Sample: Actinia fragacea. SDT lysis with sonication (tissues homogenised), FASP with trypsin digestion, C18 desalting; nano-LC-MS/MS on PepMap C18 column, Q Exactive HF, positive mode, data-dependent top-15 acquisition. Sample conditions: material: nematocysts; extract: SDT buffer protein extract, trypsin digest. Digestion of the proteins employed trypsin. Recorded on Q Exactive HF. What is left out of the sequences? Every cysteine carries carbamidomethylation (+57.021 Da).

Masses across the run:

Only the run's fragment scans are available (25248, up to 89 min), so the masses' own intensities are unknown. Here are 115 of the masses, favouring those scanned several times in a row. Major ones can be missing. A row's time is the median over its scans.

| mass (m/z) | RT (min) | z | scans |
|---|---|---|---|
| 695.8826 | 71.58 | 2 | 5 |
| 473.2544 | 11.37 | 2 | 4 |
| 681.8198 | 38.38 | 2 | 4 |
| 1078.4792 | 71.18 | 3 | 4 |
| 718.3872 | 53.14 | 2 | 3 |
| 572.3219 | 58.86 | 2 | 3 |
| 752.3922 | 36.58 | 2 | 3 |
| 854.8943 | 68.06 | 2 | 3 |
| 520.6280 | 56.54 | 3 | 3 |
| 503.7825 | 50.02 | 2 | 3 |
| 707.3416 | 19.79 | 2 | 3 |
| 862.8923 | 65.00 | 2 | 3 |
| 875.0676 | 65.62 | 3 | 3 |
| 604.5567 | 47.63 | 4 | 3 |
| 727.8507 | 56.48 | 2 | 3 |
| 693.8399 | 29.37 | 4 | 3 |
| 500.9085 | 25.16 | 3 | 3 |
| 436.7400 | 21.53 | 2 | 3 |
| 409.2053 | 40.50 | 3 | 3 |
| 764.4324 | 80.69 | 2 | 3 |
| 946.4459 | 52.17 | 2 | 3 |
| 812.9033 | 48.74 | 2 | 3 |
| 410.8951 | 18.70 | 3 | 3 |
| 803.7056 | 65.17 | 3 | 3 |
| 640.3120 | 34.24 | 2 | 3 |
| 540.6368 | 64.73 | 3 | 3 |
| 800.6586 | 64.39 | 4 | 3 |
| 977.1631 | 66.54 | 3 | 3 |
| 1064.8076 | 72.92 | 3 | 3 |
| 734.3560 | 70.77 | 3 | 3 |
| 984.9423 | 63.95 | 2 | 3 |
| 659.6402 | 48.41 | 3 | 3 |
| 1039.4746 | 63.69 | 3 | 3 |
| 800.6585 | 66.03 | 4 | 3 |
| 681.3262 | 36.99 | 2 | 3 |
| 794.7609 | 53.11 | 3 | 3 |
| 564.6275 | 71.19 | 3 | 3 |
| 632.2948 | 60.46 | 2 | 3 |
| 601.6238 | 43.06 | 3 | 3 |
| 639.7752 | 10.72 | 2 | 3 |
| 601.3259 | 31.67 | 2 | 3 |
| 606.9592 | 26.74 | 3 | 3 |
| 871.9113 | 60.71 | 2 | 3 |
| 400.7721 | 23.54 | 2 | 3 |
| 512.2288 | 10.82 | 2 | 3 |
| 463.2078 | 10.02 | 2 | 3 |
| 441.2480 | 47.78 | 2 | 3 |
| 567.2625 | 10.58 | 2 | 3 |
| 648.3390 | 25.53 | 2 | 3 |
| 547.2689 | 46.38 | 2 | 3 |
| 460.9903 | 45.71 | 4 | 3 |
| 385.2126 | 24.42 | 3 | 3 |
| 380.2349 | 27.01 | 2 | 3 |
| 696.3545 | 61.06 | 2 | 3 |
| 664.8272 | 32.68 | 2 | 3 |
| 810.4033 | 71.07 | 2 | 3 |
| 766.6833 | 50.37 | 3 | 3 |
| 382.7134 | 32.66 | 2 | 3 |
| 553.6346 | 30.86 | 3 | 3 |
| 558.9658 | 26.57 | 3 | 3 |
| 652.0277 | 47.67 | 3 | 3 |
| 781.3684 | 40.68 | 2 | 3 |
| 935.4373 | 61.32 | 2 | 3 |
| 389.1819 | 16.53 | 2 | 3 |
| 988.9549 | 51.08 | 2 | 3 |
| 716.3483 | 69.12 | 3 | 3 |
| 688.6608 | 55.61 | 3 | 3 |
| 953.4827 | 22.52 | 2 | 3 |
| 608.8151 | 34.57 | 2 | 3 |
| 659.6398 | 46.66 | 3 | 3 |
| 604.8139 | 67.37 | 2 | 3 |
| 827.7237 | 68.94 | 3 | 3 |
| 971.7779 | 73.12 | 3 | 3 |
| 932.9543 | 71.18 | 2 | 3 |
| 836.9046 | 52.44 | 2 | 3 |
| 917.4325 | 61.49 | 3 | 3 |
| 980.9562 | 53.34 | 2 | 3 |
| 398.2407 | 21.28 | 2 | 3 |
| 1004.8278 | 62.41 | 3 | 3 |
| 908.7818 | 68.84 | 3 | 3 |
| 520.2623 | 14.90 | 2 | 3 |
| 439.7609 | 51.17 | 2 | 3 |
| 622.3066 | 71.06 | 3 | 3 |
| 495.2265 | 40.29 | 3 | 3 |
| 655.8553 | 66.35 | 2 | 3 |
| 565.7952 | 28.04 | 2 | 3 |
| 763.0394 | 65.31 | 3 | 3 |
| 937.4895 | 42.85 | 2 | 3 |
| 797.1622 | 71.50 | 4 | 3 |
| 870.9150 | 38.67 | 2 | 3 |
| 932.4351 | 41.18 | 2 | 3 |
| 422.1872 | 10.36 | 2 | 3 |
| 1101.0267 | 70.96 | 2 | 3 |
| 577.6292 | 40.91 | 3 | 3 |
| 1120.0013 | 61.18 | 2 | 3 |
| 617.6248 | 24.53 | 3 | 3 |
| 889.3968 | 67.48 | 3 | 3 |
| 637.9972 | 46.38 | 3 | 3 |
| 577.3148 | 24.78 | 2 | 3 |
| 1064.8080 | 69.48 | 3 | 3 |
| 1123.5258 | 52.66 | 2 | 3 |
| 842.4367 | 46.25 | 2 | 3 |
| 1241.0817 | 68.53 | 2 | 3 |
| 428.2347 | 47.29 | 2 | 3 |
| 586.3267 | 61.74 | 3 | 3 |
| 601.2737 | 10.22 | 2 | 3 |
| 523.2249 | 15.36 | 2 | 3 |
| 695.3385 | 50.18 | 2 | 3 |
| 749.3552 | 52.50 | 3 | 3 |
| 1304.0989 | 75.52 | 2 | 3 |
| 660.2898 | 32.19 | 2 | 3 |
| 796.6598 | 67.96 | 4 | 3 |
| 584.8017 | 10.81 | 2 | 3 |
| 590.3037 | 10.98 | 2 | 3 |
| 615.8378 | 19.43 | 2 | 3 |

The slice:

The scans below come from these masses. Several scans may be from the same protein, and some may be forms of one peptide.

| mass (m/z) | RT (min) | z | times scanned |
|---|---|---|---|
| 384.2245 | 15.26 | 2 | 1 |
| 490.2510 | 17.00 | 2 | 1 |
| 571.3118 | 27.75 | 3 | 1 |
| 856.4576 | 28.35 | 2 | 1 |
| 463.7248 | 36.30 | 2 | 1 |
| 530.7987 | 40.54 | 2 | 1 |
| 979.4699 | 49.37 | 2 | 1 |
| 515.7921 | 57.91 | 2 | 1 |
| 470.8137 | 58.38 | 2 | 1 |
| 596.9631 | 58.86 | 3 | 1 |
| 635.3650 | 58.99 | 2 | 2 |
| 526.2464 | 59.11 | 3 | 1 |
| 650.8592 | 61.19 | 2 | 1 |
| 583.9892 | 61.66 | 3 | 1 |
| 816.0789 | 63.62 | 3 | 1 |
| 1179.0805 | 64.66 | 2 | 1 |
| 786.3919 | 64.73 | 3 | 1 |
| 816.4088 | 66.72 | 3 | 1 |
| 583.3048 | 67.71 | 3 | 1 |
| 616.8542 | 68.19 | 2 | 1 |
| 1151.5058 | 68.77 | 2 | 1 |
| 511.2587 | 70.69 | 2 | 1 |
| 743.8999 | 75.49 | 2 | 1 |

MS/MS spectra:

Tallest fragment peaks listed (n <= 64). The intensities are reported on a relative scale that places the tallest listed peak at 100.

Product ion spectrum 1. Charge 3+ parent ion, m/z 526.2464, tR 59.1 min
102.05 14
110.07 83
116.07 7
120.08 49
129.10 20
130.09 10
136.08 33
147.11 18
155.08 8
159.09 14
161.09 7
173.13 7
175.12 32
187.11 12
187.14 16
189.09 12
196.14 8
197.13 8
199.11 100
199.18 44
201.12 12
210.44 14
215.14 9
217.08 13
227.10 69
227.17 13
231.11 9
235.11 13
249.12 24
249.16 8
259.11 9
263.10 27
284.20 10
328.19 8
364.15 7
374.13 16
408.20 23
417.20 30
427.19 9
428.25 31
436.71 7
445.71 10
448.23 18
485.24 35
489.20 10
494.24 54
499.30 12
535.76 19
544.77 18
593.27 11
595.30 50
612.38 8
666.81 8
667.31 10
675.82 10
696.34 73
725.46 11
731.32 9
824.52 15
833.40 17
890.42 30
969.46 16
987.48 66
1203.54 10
Best candidate: PEFDTPGHTFSWR
Match confidence: 99%
Alternatives: none
Interpreted peaks: imm(E) (102.05) | imm(H) (110.07) | imm(F) (120.08) | int. PG (155.08) | imm(W) (159.09) | y1 (175.12) | int. DT-CO (189.09) | a2 (199.11) | int. DT (217.08) | b2 (227.10) | int. TF-H2O (231.11) | int. FS (235.11) | int. TF (249.12) | int. FD (263.10) | int. FDT (364.15) | y6-H2O^2 (408.20) | y6^2 (417.20) | y7-H2O^2 (436.71) | y7^2 (445.71) | y3 (448.23) | y8-H2O^2 (485.24) | b4 (489.20) | y8^2 (494.24) | y9-H2O^2 (535.76) | y9^2 (544.77) | y10-H2O^2 (593.27) | y4 (595.30) | y11-H2O^2 (666.81) | y11-H2O^2 M+1 (667.31) | y11^2 (675.82) | y5 (696.34) | y12-H2O^2 (731.32) | y6 (833.40) | y7 (890.42) | y8-H2O (969.46) | y8 (987.48) | y10 (1203.54)

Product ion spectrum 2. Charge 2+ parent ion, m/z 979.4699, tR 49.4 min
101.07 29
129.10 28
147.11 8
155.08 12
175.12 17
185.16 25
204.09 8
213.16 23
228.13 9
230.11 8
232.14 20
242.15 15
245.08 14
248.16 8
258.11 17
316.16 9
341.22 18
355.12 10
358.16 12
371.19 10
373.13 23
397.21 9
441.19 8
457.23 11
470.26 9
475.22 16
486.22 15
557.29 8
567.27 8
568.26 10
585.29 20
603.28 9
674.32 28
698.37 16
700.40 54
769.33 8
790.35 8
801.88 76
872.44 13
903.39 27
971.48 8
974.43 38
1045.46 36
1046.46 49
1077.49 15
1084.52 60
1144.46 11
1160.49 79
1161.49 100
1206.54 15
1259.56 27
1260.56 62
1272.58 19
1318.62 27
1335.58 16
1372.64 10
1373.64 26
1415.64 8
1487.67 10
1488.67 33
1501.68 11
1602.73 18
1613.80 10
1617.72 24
Best candidate: INASATQGMPDGDPESLVR
Match confidence: 85%
Alternatives: none
Interpreted peaks: imm(Q) (101.07) | y1 (175.12) | b2 (228.13) | y6 (700.40) | y8 (872.44) | y10 (1084.52) | y12 (1272.58) | y14 (1501.68)

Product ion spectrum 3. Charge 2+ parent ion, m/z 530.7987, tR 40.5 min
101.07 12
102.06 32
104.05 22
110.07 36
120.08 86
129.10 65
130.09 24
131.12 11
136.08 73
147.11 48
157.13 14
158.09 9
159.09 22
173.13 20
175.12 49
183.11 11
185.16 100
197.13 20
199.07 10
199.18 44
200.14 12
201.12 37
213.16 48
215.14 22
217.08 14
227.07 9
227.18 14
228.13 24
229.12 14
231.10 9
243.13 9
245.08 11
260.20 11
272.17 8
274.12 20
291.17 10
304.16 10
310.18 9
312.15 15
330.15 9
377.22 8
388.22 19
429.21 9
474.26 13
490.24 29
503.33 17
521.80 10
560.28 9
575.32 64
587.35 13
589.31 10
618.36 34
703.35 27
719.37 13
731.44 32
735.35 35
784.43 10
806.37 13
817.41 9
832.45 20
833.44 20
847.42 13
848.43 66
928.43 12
Best candidate: VIICPTMVK
Match confidence: 99%
Alternatives: none
Interpreted peaks: imm(M) (104.05) | y1-H2O (129.10) | y1-NH3 (130.09) | y1 (147.11) | a2 (185.16) | b2 (213.16) | int. PTM (330.15) | y3 (377.22) | int. PTMV (429.21) | parent-H2O^2 (521.80) | y5 (575.32) | y6 (735.35) | y7 (848.43)

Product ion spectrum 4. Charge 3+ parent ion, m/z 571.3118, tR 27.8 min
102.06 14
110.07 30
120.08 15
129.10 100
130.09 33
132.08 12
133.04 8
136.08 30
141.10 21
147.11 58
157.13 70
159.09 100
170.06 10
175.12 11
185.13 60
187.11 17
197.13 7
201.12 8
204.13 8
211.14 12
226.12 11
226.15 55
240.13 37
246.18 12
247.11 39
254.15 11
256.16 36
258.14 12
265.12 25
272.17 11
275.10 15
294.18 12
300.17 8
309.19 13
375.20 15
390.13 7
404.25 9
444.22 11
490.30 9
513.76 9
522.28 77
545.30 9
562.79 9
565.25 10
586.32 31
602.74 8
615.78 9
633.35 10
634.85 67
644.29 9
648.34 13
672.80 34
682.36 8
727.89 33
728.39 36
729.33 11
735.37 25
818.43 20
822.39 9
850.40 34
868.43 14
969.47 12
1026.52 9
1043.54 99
Best candidate: GSIWPKPQGQTQTGVK
Match confidence: 99%
Alternatives: none
Interpreted peaks: y1-H2O (129.10) | y1-NH3 (130.09) | y1 (147.11) | imm(W) (159.09) | int. SI (201.12) | int. PQ (226.12) | int. PK (226.15) | b3-H2O (240.13) | y2 (246.18) | b3 (258.14) | int. IW-CO (272.17) | int. IW (300.17) | b7-NH3^2 (375.20) | y4 (404.25) | b4 (444.22) | y10-NH3^2 (513.76) | y10^2 (522.28) | y11^2 (586.32) | y6 (633.35) | y12^2 (634.85) | y13^2 (727.89) | y13^2 M+1 (728.39) | y8 (818.43) | y10-NH3 (1026.52) | y10 (1043.54)
Probable co-eluting peptide: ALALGGTCTGEHGIGNGK, charge 3, m/z 571.62; its peaks: b2 (185.13) | y2 (204.13) | b3 (256.16) | y6 (545.30) | y7 (682.36) | y9 (868.43) | y10 (969.47)

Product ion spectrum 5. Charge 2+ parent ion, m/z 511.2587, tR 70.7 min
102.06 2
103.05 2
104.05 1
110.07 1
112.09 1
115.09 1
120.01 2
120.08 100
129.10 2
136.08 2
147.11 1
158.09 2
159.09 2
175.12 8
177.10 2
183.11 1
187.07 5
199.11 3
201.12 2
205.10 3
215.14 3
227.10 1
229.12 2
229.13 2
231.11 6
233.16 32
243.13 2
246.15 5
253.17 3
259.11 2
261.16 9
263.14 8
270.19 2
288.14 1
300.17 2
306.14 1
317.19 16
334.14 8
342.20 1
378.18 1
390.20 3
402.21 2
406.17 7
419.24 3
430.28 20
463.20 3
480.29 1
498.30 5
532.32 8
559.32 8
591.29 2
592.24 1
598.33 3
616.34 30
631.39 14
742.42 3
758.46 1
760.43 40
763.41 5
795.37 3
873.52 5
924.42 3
Best candidate: [Gln->pyro-Glu]-QFFGEIAAR
Match confidence: 99%
Alternatives: none
Interpreted peaks: imm(E) (102.06) | imm(R-NH3) (112.09) | imm(F) (120.08) | y1-NH3 (158.09) | y1 (175.12) | int. FG-CO (177.10) | int. GE (187.07) | int. FG (205.10) | int. EI-CO (215.14) | y2-NH3 (229.13) | a2 (231.11) | int. EI (243.13) | y2 (246.15) | b2 (259.11) | y3-NH3 (300.17) | y3 (317.19) | int. FGE (334.14) | a3 (378.18) | b3 (406.17) | y4 (430.28) | b4 (463.20) | y5 (559.32) | b5 (592.24) | y6-H2O (598.33) | y6 (616.34) | y7 (763.41)

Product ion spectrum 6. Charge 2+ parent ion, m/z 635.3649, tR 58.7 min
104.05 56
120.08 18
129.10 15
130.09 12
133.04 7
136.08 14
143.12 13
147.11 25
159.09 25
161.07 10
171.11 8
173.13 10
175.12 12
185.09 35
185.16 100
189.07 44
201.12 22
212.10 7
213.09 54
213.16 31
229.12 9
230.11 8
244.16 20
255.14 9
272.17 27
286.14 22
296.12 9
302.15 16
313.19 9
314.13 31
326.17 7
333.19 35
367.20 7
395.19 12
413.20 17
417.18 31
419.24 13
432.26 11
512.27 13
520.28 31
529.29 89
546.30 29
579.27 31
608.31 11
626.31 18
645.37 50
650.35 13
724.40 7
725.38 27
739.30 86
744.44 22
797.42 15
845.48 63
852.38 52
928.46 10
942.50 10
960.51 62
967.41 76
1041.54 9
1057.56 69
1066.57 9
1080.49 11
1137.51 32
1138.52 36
Best candidate: VLPDTVVNVWK
Match confidence: 99%
Alternatives: none
Interpreted peaks: y1-H2O (129.10) | y1-NH3 (130.09) | y1 (147.11) | imm(W) (159.09) | a2 (185.16) | b2 (213.16) | int. PDT-H2O (296.12) | int. VVN (313.19) | int. PDT (314.13) | int. LPD (326.17) | y2 (333.19) | int. PDTV (413.20) | y3 (432.26) | int. PDTVV (512.27) | y9-H2O^2 (520.28) | y9^2 (529.29) | y4 (546.30) | int. PDTVVN (626.31) | y5 (645.37) | y6 (744.44) | y7 (845.48) | y8-H2O (942.50) | y8 (960.51) | y9 (1057.56)

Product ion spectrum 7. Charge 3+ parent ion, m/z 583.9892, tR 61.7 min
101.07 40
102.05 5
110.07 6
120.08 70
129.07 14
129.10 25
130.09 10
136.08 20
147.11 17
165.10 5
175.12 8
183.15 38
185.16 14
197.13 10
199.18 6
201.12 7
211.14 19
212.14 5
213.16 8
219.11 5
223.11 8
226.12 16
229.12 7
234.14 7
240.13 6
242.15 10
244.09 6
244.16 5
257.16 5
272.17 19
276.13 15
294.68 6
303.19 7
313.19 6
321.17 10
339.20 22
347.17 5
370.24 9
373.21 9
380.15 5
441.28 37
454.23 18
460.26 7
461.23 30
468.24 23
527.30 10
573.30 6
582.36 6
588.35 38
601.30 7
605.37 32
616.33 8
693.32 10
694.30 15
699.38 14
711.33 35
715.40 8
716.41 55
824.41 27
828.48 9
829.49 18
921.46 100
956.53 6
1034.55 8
Best candidate: VKAFTDATSIFPLPSR
Match confidence: 35%
Alternatives: none
Interpreted peaks: imm(F) (120.08) | y1 (175.12) | b2-NH3 (211.14) | int. ATSI (373.21) | b9^2 (461.23) | y6-NH3 (699.38) | y6 (716.41) | y7 (829.49) | b9 (921.46) | b10 (1034.55)

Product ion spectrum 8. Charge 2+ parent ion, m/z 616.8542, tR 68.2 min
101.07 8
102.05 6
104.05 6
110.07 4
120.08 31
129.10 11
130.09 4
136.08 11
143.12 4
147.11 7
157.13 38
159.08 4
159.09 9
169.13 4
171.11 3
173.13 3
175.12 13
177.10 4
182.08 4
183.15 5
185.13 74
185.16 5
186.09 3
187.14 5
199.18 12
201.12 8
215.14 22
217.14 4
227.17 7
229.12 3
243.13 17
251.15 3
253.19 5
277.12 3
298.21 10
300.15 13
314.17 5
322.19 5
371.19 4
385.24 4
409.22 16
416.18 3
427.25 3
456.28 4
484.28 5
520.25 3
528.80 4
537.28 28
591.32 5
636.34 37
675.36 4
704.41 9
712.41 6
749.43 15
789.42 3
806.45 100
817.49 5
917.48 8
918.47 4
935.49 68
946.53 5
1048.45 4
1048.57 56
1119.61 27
Best candidate: IALEGLVQSFR
Match confidence: 99%
Alternatives: none
Interpreted peaks: imm(Q) (101.07) | imm(E) (102.05) | imm(F) (120.08) | int. GL-CO (143.12) | a2 (157.13) | int. GL (171.11) | y1 (175.12) | b2 (185.13) | int. LE-CO (215.14) | int. LE (243.13) | b3 (298.21) | int. LEG (300.15) | int. ALE (314.17) | y2 (322.19) | int. ALEG (371.19) | y3 (409.22) | b4 (427.25) | a5 (456.28) | b5 (484.28) | y4-NH3 (520.25) | y4 (537.28) | y5 (636.34) | y6 (749.43) | y7-NH3 (789.42) | y7 (806.45) | y8-H2O (917.48) | y8-NH3 (918.47) | y8 (935.49) | y9 (1048.57) | y10 (1119.61)

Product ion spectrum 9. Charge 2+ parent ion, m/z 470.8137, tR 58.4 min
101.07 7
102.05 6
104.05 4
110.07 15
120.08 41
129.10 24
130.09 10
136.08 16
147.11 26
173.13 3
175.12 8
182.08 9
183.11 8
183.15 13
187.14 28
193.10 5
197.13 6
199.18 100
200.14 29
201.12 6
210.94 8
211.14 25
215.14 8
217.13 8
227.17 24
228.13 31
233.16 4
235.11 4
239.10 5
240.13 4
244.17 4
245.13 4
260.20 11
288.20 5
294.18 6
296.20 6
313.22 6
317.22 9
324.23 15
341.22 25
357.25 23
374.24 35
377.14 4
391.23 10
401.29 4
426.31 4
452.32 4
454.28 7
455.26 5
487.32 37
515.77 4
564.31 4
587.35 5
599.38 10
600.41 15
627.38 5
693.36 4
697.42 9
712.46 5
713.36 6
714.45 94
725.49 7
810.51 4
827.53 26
Best candidate: LLNIIGGLK
Match confidence: 99%
Alternatives: none
Interpreted peaks: y1-H2O (129.10) | y1-NH3 (130.09) | y1 (147.11) | a2 (199.18) | int. LN-CO (200.14) | b2 (227.17) | int. LN (228.13) | y5^2 (244.17) | y2 (260.20) | a3 (313.22) | y3 (317.22) | b3 (341.22) | y4 (374.24) | y5 (487.32) | y6 (600.41) | y7-NH3 (697.42) | y7 (714.45) | y8-NH3 (810.51) | y8 (827.53)

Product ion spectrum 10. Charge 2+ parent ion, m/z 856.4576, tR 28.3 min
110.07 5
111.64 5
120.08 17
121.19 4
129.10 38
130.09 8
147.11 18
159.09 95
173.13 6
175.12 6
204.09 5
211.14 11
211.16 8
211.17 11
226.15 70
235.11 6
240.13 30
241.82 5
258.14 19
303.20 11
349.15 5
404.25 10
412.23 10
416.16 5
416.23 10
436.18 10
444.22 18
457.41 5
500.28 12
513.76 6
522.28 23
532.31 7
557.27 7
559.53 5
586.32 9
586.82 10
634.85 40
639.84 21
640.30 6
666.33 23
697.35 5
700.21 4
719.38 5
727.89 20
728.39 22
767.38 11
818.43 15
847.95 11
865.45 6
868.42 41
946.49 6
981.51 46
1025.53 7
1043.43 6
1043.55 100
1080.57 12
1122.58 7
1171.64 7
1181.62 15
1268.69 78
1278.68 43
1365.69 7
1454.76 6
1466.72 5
The same neutral mass as scan 4, at another charge. The peaks in common include that scan's y1, y4, y8, y10, y10^2, y11^2, y12^2 and y13^2.
Best candidate: GSIWPKPQGQTQTGVK
Match confidence: 99%
Alternatives: none
Interpreted peaks: y1-H2O (129.10) | y1-NH3 (130.09) | y1 (147.11) | imm(W) (159.09) | int. PK (226.15) | b3-H2O (240.13) | b3 (258.14) | y3 (303.20) | y4 (404.25) | int. WPK (412.23) | a4 (416.23) | b4 (444.22) | y10-NH3^2 (513.76) | y10^2 (522.28) | y5 (532.31) | y11^2 (586.32) | y11^2 M+1 (586.82) | y12^2 (634.85) | y13^2 (727.89) | y13^2 M+1 (728.39) | y8 (818.43) | parent-NH3^2 (847.95) | y9 (946.49) | y10-H2O (1025.53) | y10 (1043.55) | y11 (1171.64) | y12 (1268.69) | y13 (1454.76) | b14 (1466.72)

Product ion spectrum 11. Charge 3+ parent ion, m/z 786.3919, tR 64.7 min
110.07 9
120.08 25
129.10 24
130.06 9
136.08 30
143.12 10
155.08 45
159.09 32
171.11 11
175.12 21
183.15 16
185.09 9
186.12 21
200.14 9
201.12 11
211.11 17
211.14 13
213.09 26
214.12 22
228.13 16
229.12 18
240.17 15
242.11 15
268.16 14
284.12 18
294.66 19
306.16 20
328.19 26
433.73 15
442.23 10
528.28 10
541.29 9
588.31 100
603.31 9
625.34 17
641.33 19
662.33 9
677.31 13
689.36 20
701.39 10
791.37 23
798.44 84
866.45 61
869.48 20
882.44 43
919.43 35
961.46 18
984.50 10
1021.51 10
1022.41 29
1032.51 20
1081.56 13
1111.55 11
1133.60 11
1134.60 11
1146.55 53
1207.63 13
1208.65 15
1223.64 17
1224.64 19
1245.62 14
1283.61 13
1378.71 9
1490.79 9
Best candidate: VAYDLDVNAIDSPDAPIPTNTR
Match confidence: 99%
Alternatives: none
Interpreted peaks: imm(Y) (136.08) | a2 (143.12) | b2 (171.11) | y1 (175.12) | int. PDA (284.12) | y5^2 (294.66) | int. LDV (328.19) | int. LDVN (442.23) | y5 (588.31) | b6 (677.31) | y6 (701.39) | y7 (798.44) | y8 (869.48) | b9 (961.46) | y9 (984.50) | y10 (1081.56) | y12 (1283.61)

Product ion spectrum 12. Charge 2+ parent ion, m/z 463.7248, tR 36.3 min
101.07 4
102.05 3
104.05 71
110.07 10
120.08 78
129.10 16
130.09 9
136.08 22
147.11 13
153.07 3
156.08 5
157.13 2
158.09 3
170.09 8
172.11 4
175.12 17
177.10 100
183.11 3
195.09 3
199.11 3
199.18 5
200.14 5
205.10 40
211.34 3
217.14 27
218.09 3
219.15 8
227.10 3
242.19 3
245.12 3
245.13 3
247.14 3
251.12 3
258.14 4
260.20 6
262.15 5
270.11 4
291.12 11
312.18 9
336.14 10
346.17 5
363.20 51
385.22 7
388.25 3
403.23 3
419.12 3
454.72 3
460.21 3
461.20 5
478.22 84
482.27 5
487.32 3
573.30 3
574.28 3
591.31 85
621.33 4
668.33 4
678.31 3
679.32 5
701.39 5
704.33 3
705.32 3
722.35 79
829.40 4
Best candidate: GFMIDTSR
Match confidence: 99%
Alternatives: none
Interpreted peaks: imm(M) (104.05) | imm(F) (120.08) | y1-NH3 (158.09) | y1 (175.12) | a2 (177.10) | b2 (205.10) | int. MI-CO (217.14) | y2-NH3 (245.12) | int. MI (245.13) | y2 (262.15) | b3 (336.14) | y3-NH3 (346.17) | y3 (363.20) | parent-H2O^2 (454.72) | y4-H2O (460.21) | y4-NH3 (461.20) | y4 (478.22) | y5-H2O (573.30) | y5-NH3 (574.28) | y5 (591.31) | y6-H2O (704.33) | y6-NH3 (705.32) | y6 (722.35)

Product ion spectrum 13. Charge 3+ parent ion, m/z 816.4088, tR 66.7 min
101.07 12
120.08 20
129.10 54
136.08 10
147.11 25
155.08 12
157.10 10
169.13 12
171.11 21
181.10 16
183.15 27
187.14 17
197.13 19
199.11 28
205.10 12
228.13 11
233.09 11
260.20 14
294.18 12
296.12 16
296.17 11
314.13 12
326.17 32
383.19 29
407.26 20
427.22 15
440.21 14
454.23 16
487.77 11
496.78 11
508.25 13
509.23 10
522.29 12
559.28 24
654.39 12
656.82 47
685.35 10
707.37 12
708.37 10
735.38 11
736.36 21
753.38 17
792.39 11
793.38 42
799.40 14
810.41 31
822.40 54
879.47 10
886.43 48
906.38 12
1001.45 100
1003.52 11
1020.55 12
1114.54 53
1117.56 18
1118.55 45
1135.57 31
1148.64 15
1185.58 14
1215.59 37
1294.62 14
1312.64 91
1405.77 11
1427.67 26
Best candidate: QGKPN[Deamidated]GGLGPIDPTIDSNYDFLK
Match confidence: 95%
Alternatives: none
Interpreted peaks: a1 (101.07) | imm(F) (120.08) | y1-H2O (129.10) | imm(Y) (136.08) | y1 (147.11) | int. GP (155.08) | int. GL (171.11) | int. PT-H2O (181.10) | int. PT (199.11) | int. GGL (228.13) | y2 (260.20) | int. DPT-H2O (296.12) | b3-H2O (296.17) | int. DPT (314.13) | int. PID (326.17) | int. GPID (383.19) | y3 (407.26) | int. IDPT (427.22) | int. PN[Deamidated]GGL (440.21) | b10^2 (454.23) | b5-H2O (508.25) | b5-NH3 (509.23) | y4 (522.29) | b12-H2O^2 (559.28) | y11^2 (656.82) | y5 (685.35) | b8-H2O (735.38) | b8-NH3 (736.36) | b8 (753.38) | b9-H2O (792.39) | b9-NH3 (793.38) | y6 (799.40) | b9 (810.41) | y7 (886.43) | y8 (1001.45) | b11-NH3 (1003.52) | b11 (1020.55) | y9 (1114.54) | b12-H2O (1117.56) | b12-NH3 (1118.55) | b12 (1135.57) | y10 (1215.59) | y11-H2O (1294.62) | y11 (1312.64) | y12 (1427.67)

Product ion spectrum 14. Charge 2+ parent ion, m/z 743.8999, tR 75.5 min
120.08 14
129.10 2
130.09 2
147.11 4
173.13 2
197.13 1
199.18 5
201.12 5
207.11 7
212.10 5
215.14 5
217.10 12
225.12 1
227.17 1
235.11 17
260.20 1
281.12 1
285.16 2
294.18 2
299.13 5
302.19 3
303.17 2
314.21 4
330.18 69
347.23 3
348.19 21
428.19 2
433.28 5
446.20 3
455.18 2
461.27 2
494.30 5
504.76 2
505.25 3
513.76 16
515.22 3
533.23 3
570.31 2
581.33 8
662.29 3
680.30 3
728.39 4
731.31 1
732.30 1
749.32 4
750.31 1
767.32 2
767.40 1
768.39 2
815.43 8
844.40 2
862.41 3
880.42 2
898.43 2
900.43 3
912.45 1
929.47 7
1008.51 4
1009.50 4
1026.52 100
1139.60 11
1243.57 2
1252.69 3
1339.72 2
Best candidate: FSLLPNSFSFSIK
Match confidence: 99%
Alternatives: none
Interpreted peaks: imm(F) (120.08) | y1-H2O (129.10) | y1-NH3 (130.09) | y1 (147.11) | int. SL-CO (173.13) | int. LL-CO (199.18) | int. SL (201.12) | a2 (207.11) | int. PN (212.10) | b2-H2O (217.10) | int. LL (227.17) | b2 (235.11) | y2 (260.20) | int. PNS-H2O (281.12) | int. PNS (299.13) | int. SLL (314.21) | b3-H2O (330.18) | y3 (347.23) | b3 (348.19) | a4 (433.28) | int. PNSF (446.20) | b4 (461.27) | y4 (494.30) | y9-H2O^2 (504.76) | y9-NH3^2 (505.25) | y9^2 (513.76) | int. PNSFS (533.23) | y10^2 (570.31) | y5 (581.33) | int. PNSFSF (680.30) | y6 (728.39) | y7 (815.43) | y8-NH3 (912.45) | y8 (929.47) | y9-H2O (1008.51) | y9-NH3 (1009.50) | y9 (1026.52) | y10 (1139.60) | y11 (1252.69) | y12 (1339.72)

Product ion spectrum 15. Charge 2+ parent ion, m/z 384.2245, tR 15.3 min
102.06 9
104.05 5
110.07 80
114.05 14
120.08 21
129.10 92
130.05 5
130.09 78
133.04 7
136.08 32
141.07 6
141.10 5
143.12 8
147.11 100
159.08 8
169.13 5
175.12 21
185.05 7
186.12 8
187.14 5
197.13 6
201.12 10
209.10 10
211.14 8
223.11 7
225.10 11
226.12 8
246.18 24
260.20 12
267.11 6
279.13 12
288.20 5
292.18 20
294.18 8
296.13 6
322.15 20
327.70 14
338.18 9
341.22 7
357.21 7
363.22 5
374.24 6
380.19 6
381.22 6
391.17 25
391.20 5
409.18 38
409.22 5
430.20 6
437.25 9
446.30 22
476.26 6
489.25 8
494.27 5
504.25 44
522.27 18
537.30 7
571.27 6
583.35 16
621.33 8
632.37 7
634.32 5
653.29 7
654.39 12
Best candidate: PSHSLVK
Match confidence: 70%
Alternatives: PHSSLVK, probability 5%
These differ by one swap of neighbours.
Interpreted peaks (best match): imm(H) (110.07) | y1-H2O (129.10) | y1-NH3 (130.09) | y1 (147.11) | int. SL (201.12) | int. SH (225.10) | y2 (246.18) | y5^2 (292.18) | b3 (322.15) | int. HSL (338.18) | b4-H2O (391.17) | b4 (409.18) | int. HSLV (437.25) | y4 (446.30) | a5 (494.27) | b5-H2O (504.25) | b5 (522.27) | y5 (583.35) | b6 (621.33)

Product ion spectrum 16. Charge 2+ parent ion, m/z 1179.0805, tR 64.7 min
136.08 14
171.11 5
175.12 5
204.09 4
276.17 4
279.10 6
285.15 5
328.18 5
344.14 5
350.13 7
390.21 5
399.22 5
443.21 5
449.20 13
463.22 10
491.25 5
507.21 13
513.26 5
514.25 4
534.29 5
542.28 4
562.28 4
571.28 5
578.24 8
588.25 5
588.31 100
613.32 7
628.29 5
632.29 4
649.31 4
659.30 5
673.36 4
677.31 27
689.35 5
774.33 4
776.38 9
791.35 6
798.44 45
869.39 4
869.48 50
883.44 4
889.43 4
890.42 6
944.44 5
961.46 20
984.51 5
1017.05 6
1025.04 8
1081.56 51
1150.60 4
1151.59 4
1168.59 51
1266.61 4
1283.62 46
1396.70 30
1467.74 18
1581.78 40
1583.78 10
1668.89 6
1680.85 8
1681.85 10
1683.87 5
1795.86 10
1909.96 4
Same neutral mass as scan 11, at another charge and at about the same time. Recurring here: scan 11's b9, y1, y5, y7, y8, y9, y10 and y12.
Best candidate: VAYDLDVNAIDSPDAPIPTNTR
Match confidence: 99%
Alternatives: none
Interpreted peaks: imm(Y) (136.08) | b2 (171.11) | y1 (175.12) | y2 (276.17) | int. YD (279.10) | int. VNA (285.15) | int. LDV (328.18) | int. DLD (344.14) | int. AYD (350.13) | y3 (390.21) | int. DLDV (443.21) | b4 (449.20) | int. AYDL (463.22) | y4 (491.25) | int. YDLD (507.21) | a5 (534.29) | b5 (562.28) | y5-NH3 (571.28) | y5 (588.31) | a6 (649.31) | b6-H2O (659.30) | b6 (677.31) | b7 (776.38) | y7 (798.44) | y8 (869.48) | y17-H2O^2 (889.43) | b8 (890.42) | b9-NH3 (944.44) | b9 (961.46) | y9 (984.51) | y10 (1081.56) | y11 (1168.59) | y12 (1283.62) | y13 (1396.70) | y14 (1467.74) | y15 (1581.78) | y16 (1680.85) | y16 M+1 (1681.85) | y17 (1795.86)

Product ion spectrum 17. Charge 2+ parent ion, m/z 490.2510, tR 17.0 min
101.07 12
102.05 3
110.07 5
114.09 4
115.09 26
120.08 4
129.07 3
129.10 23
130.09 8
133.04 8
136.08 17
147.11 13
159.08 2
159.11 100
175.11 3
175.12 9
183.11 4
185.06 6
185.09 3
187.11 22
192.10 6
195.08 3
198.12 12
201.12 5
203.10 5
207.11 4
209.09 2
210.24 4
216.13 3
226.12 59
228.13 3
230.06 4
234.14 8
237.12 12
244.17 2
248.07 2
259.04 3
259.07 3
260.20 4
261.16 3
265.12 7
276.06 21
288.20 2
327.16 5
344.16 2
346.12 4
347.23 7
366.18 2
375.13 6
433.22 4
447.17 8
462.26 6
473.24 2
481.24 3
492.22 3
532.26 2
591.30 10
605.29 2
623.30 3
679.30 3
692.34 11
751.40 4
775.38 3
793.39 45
Best candidate: SVTTEDLSK
Match confidence: 99%
Alternatives: none
Interpreted peaks: imm(E) (102.05) | y1-H2O (129.10) | y1-NH3 (130.09) | y1 (147.11) | a2 (159.11) | int. TT-CO (175.11) | int. VT-H2O (183.11) | int. TT-H2O (185.09) | b2 (187.11) | int. VT (201.12) | int. TT (203.10) | y2-H2O (216.13) | y2 (234.14) | int. TED (346.12) | y3 (347.23) | int. TTED (447.17) | y4 (462.26) | y5 (591.30) | y6 (692.34) | y7-H2O (775.38) | y7 (793.39)

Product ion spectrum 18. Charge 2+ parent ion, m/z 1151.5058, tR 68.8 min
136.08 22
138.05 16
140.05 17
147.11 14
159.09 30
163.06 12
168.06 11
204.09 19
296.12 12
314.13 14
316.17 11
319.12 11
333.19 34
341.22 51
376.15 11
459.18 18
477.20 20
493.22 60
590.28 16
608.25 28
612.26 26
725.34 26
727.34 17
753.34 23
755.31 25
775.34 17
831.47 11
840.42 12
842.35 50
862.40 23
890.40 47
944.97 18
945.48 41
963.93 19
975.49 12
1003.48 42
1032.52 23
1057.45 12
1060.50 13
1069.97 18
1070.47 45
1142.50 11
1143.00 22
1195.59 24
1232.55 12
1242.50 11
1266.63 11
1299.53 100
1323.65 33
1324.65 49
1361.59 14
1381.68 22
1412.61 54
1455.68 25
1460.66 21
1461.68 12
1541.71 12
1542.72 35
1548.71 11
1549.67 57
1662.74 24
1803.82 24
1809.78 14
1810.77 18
Best candidate: YPDTYLHLGGDEVSFDCWK
Match confidence: 99%
Alternatives: none
Interpreted peaks: imm(Y) (136.08) | y1 (147.11) | imm(W) (159.09) | int. PDT-H2O (296.12) | int. PDT (314.13) | y2-NH3 (316.17) | y2 (333.19) | b3 (376.15) | b4-H2O (459.18) | b4 (477.20) | y3 (493.22) | int. PDTYL (590.28) | y4 (608.25) | a6 (725.34) | int. PDTYLH (727.34) | b6 (753.34) | y5 (755.31) | y13^2 (775.34) | y6 (842.35) | a7 (862.40) | b7 (890.40) | y16^2 (963.93) | a8 (975.49) | b8 (1003.48) | b9 (1060.50) | y18^2 (1069.97) | y18^2 M+1 (1070.47) | parent-H2O^2 (1142.50) | parent-NH3^2 (1143.00) | b11 (1232.55) | y10 (1242.50) | y11 (1299.53) | b12 (1361.59) | y12 (1412.61) | b13 (1460.66) | y13 (1549.67) | y14 (1662.74) | b16 (1809.78) | b16 M+1 (1810.77)

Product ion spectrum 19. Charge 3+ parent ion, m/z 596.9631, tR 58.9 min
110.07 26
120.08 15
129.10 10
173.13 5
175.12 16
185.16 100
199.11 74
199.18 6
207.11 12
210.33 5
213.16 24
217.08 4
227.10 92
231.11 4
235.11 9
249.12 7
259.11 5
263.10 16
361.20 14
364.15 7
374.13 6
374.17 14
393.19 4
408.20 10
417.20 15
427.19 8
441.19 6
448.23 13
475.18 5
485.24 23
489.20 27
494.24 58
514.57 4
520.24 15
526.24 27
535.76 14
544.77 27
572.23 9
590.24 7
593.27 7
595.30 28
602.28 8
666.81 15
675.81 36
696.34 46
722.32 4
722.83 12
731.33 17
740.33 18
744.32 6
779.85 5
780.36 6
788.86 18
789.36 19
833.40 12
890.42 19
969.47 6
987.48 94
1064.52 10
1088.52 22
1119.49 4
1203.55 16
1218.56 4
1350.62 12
Compared with scan 1, the neutral mass is about 212.15 Da heavier. Recurring here: that scan's y6, y6^2, y7, y8, y8^2, y9^2, y10 and y11^2.
Best candidate: VIPEFDTPGHTFSWR
Match confidence: 99%
Alternatives: none
Interpreted peaks: imm(H) (110.07) | imm(F) (120.08) | y1 (175.12) | a2 (185.16) | int. TP (199.11) | int. FS-CO (207.11) | b2 (213.16) | int. DT (217.08) | int. PE (227.10) | int. TF-H2O (231.11) | int. FS (235.11) | int. TF (249.12) | int. FD (263.10) | y2 (361.20) | int. FDT (364.15) | int. PEF (374.17) | int. TPGH (393.19) | y6-H2O^2 (408.20) | y6^2 (417.20) | y3 (448.23) | y8-H2O^2 (485.24) | int. PEFD (489.20) | y8^2 (494.24) | y13^3 (526.24) | y9-H2O^2 (535.76) | y9^2 (544.77) | int. PEFDT (590.24) | y10-H2O^2 (593.27) | y4 (595.30) | y10^2 (602.28) | y11-H2O^2 (666.81) | y11^2 (675.81) | y5 (696.34) | y12-H2O^2 (731.33) | y12^2 (740.33) | y13-H2O^2 (779.85) | y13-H2O^2 M+1 (780.36) | y13^2 (788.86) | y13^2 M+1 (789.36) | y6 (833.40) | y7 (890.42) | y8-H2O (969.47) | y8 (987.48) | y9 (1088.52) | y10 (1203.55) | y11 (1350.62)

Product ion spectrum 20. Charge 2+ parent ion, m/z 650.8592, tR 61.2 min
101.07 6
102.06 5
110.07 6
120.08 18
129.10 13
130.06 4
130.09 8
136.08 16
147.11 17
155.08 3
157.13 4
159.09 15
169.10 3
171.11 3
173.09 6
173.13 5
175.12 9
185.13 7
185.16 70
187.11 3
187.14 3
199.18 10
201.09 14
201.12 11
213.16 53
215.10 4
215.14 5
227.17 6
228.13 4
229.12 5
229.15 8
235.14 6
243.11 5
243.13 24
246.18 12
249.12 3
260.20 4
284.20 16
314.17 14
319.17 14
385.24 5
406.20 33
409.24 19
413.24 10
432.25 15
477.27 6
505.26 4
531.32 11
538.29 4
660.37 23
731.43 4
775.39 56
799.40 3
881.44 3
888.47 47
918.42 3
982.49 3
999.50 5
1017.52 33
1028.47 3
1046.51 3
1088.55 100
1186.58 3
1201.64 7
Best candidate: VLAEIDEVLGSR
Match confidence: 99%
Alternatives: none
Interpreted peaks: imm(E) (102.06) | int. LA-CO (157.13) | int. LG (171.11) | int. AE-CO (173.09) | y1 (175.12) | int. LA (185.13) | a2 (185.16) | int. AE (201.09) | int. ID-CO (201.12) | b2 (213.16) | int. EI-CO (215.14) | int. ID (229.12) | int. EI (243.13) | b3 (284.20) | int. LAE (314.17) | y3 (319.17) | a4 (385.24) | b4 (413.24) | y4 (432.25) | y5 (531.32) | y6 (660.37) | y7 (775.39) | y8 (888.47) | y9-H2O (999.50) | y9 (1017.52) | y10 (1088.55) | y11 (1201.64)

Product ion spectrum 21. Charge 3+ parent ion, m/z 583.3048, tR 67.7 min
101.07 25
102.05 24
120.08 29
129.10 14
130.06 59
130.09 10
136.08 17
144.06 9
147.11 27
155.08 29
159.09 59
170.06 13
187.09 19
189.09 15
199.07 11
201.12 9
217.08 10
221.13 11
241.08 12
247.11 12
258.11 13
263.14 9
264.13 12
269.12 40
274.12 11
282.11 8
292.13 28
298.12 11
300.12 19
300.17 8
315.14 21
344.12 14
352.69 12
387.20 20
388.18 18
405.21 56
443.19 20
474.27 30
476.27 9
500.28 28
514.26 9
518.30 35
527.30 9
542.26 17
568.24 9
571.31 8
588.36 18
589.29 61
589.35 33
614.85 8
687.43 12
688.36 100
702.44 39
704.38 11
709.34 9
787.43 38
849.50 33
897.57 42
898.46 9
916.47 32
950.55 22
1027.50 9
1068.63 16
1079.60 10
Best candidate: QYIIWQEVVDNNVK
Match confidence: 99%
Alternatives: none
Interpreted peaks: a1 (101.07) | imm(E) (102.05) | y1-H2O (129.10) | y1-NH3 (130.09) | imm(Y) (136.08) | y1 (147.11) | imm(W) (159.09) | int. QE (258.11) | a2 (264.13) | b2-H2O (274.12) | b2 (292.13) | int. IW (300.17) | int. WQ (315.14) | int. DNN (344.12) | b3-H2O (387.20) | b3-NH3 (388.18) | b3 (405.21) | int. VDNN (443.19) | y4 (474.27) | b4-H2O (500.28) | b4 (518.30) | y5 (589.29) | y6 (688.36) | b5 (704.38) | y7 (787.43) | y8-H2O (898.46) | y8 (916.47) | y9-NH3 (1027.50)
Probable co-eluting peptide: DTTFILDTLK, charge 2, m/z 583.82; its peaks: b2 (217.08) | y4 (476.27) | y5 (589.35) | y6 (702.44) | y7 (849.50) | y8 (950.55)

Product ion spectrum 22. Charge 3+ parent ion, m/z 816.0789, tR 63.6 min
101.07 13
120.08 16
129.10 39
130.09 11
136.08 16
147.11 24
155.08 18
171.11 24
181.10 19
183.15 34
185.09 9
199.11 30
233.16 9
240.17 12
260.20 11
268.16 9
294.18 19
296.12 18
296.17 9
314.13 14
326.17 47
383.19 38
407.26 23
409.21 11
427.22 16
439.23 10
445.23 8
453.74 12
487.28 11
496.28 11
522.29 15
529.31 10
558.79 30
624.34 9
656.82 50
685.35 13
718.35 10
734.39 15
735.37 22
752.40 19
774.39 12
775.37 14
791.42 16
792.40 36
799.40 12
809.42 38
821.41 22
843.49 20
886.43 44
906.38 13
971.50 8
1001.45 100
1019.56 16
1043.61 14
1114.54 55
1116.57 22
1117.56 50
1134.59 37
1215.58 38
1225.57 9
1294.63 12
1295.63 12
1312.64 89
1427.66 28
Compared with scan 13, the neutral mass is about 0.99 Da lighter. The peaks in common include that scan's y6, y7, y8, y9, y10, y11, y11^2 and y12. Moved by the same mass, divided by the ion's charge: that scan's b8 to 752.40, b9 to 809.42, b10^2 to 453.74, b11 to 1019.56, b12 to 1134.59.
Best candidate: QGKPNGGLGPIDPTIDSNYDFLK
Match confidence: 99%
Alternatives: none
Interpreted peaks: a1 (101.07) | imm(F) (120.08) | y1-H2O (129.10) | y1-NH3 (130.09) | imm(Y) (136.08) | y1 (147.11) | int. GP (155.08) | int. GL (171.11) | int. PT-H2O (181.10) | int. PT (199.11) | y2 (260.20) | int. LGP (268.16) | int. DPT-H2O (296.12) | b3-H2O (296.17) | int. DPT (314.13) | int. PID (326.17) | int. GPID (383.19) | y3 (407.26) | int. IDPT (427.22) | int. PNGGL (439.23) | b10-NH3^2 (445.23) | b10^2 (453.74) | y4 (522.29) | b12-H2O^2 (558.79) | y11^2 (656.82) | y5 (685.35) | b8-H2O (734.39) | b8-NH3 (735.37) | b8 (752.40) | b9-H2O (791.42) | b9-NH3 (792.40) | y6 (799.40) | b9 (809.42) | y7 (886.43) | y8 (1001.45) | b11 (1019.56) | y9 (1114.54) | b12-H2O (1116.57) | b12-NH3 (1117.56) | b12 (1134.59) | y10 (1215.58) | y11-H2O (1294.63) | y11-H2O M+1 (1295.63) | y11 (1312.64) | y12 (1427.66)

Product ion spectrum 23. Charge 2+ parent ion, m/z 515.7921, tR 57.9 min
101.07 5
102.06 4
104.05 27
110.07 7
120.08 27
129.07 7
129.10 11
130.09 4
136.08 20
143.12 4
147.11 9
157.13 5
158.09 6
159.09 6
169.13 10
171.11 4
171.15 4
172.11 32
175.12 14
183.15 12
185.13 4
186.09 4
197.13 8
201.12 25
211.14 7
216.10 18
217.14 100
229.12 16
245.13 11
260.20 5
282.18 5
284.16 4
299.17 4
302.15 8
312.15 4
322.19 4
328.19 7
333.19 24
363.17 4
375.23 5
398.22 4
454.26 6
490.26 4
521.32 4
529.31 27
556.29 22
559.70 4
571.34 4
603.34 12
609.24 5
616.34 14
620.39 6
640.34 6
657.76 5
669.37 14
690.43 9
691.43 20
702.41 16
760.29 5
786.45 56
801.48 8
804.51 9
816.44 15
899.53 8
Best candidate: MIGLSPVWK
Match confidence: 99%
Alternatives: none
Interpreted peaks: imm(M) (104.05) | y1-H2O (129.10) | y1-NH3 (130.09) | y1 (147.11) | imm(W) (159.09) | a2 (217.14) | b2 (245.13) | int. SPV (284.16) | b3 (302.15) | y2 (333.19) | y4 (529.31) | y5 (616.34) | y7 (786.45) | y8 (899.53)

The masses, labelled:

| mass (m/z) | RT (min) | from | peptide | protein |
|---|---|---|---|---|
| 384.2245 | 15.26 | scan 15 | PSHSLVK (uncertain) | - |
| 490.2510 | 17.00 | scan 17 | SVTTEDLSK | Cholesterol 24-hydroxylase-like (A0A6P8IGZ1) |
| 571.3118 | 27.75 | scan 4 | GSIWPKPQGQTQTGVK | Beta-hexosaminidase (A0A6P8HD84) |
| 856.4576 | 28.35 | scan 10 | GSIWPKPQGQTQTGVK | Beta-hexosaminidase (A0A6P8HD84) |
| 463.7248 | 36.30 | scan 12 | GFMIDTSR | Beta-hexosaminidase (A0A6P8HD84) |
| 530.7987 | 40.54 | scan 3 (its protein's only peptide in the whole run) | VIICPTMVK | sn-1-specific diacylglycerol lipase (A0A6P8IND1) (rests on one peptide) |
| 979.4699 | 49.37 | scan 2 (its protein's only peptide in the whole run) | INASATQGMPDGDPESLVR | Tyrosine-protein kinase (A0A6P8IUX3) (rests on one peptide) |
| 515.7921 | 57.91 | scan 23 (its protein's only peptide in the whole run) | MIGLSPVWK | V-type proton ATPase subunit C (A0A6P8I469) (rests on one peptide) |
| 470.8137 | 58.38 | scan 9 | LLNIIGGLK | Beta-hexosaminidase (A0A6P8HD84) |
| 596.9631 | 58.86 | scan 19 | VIPEFDTPGHTFSWR | Beta-hexosaminidase (A0A6P8HD84) |
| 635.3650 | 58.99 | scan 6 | VLPDTVVNVWK | Beta-hexosaminidase (A0A6P8HD84) |
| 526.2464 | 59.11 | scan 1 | PEFDTPGHTFSWR | Beta-hexosaminidase (A0A6P8HD84) |
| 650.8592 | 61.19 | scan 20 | VLAEIDEVLGSR | Cholesterol 24-hydroxylase-like (A0A6P8IGZ1) |
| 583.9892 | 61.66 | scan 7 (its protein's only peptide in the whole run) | VKAFTDATSIFPLPSR (only a guess) | Rho GTPase-activating protein 20-like (A0A6P8HQC7), if the peptide is right (rests on one peptide) |
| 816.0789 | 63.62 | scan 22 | QGKPNGGLGPIDPTIDSNYDFLK | Beta-hexosaminidase (A0A6P8HD84) |
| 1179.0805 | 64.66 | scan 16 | VAYDLDVNAIDSPDAPIPTNTR | Cholesterol 24-hydroxylase-like (A0A6P8IGZ1) |
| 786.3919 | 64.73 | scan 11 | VAYDLDVNAIDSPDAPIPTNTR | Cholesterol 24-hydroxylase-like (A0A6P8IGZ1) |
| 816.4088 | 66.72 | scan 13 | QGKPN[Deamidated]GGLGPIDPTIDSNYDFLK | Beta-hexosaminidase (A0A6P8HD84) |
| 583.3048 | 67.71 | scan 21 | QYIIWQEVVDNNVK | Beta-hexosaminidase (A0A6P8HD84) |
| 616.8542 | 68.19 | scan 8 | IALEGLVQSFR | Cholesterol 24-hydroxylase-like (A0A6P8IGZ1) |
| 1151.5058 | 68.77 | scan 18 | YPDTYLHLGGDEVSFDCWK | Beta-hexosaminidase (A0A6P8HD84) |
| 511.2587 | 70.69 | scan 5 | [Gln->pyro-Glu]-QFFGEIAAR | Beta-hexosaminidase (A0A6P8HD84) |
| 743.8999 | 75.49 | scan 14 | FSLLPNSFSFSIK | Beta-hexosaminidase (A0A6P8HD84) |

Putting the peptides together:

- Scans 1, 4, 5, 6, 9, 10, 12, 13, 14, 18, 19, 21 and 22: 11 peptides of Beta-hexosaminidase (LOC116287940, A0A6P8HD84, Actinia tenebrosa). These scans cover residues 51-79, 190-197, 272-286, 299-349, 378-386 and 388-412 of its 547 residues.
- Scans 8, 11, 16, 17 and 20: 4 peptides of Cholesterol 24-hydroxylase-like (LOC116301076, A0A6P8IGZ1, Actinia tenebrosa). These scans cover residues 198-230, 334-345 and 347-355 of its 497 residues.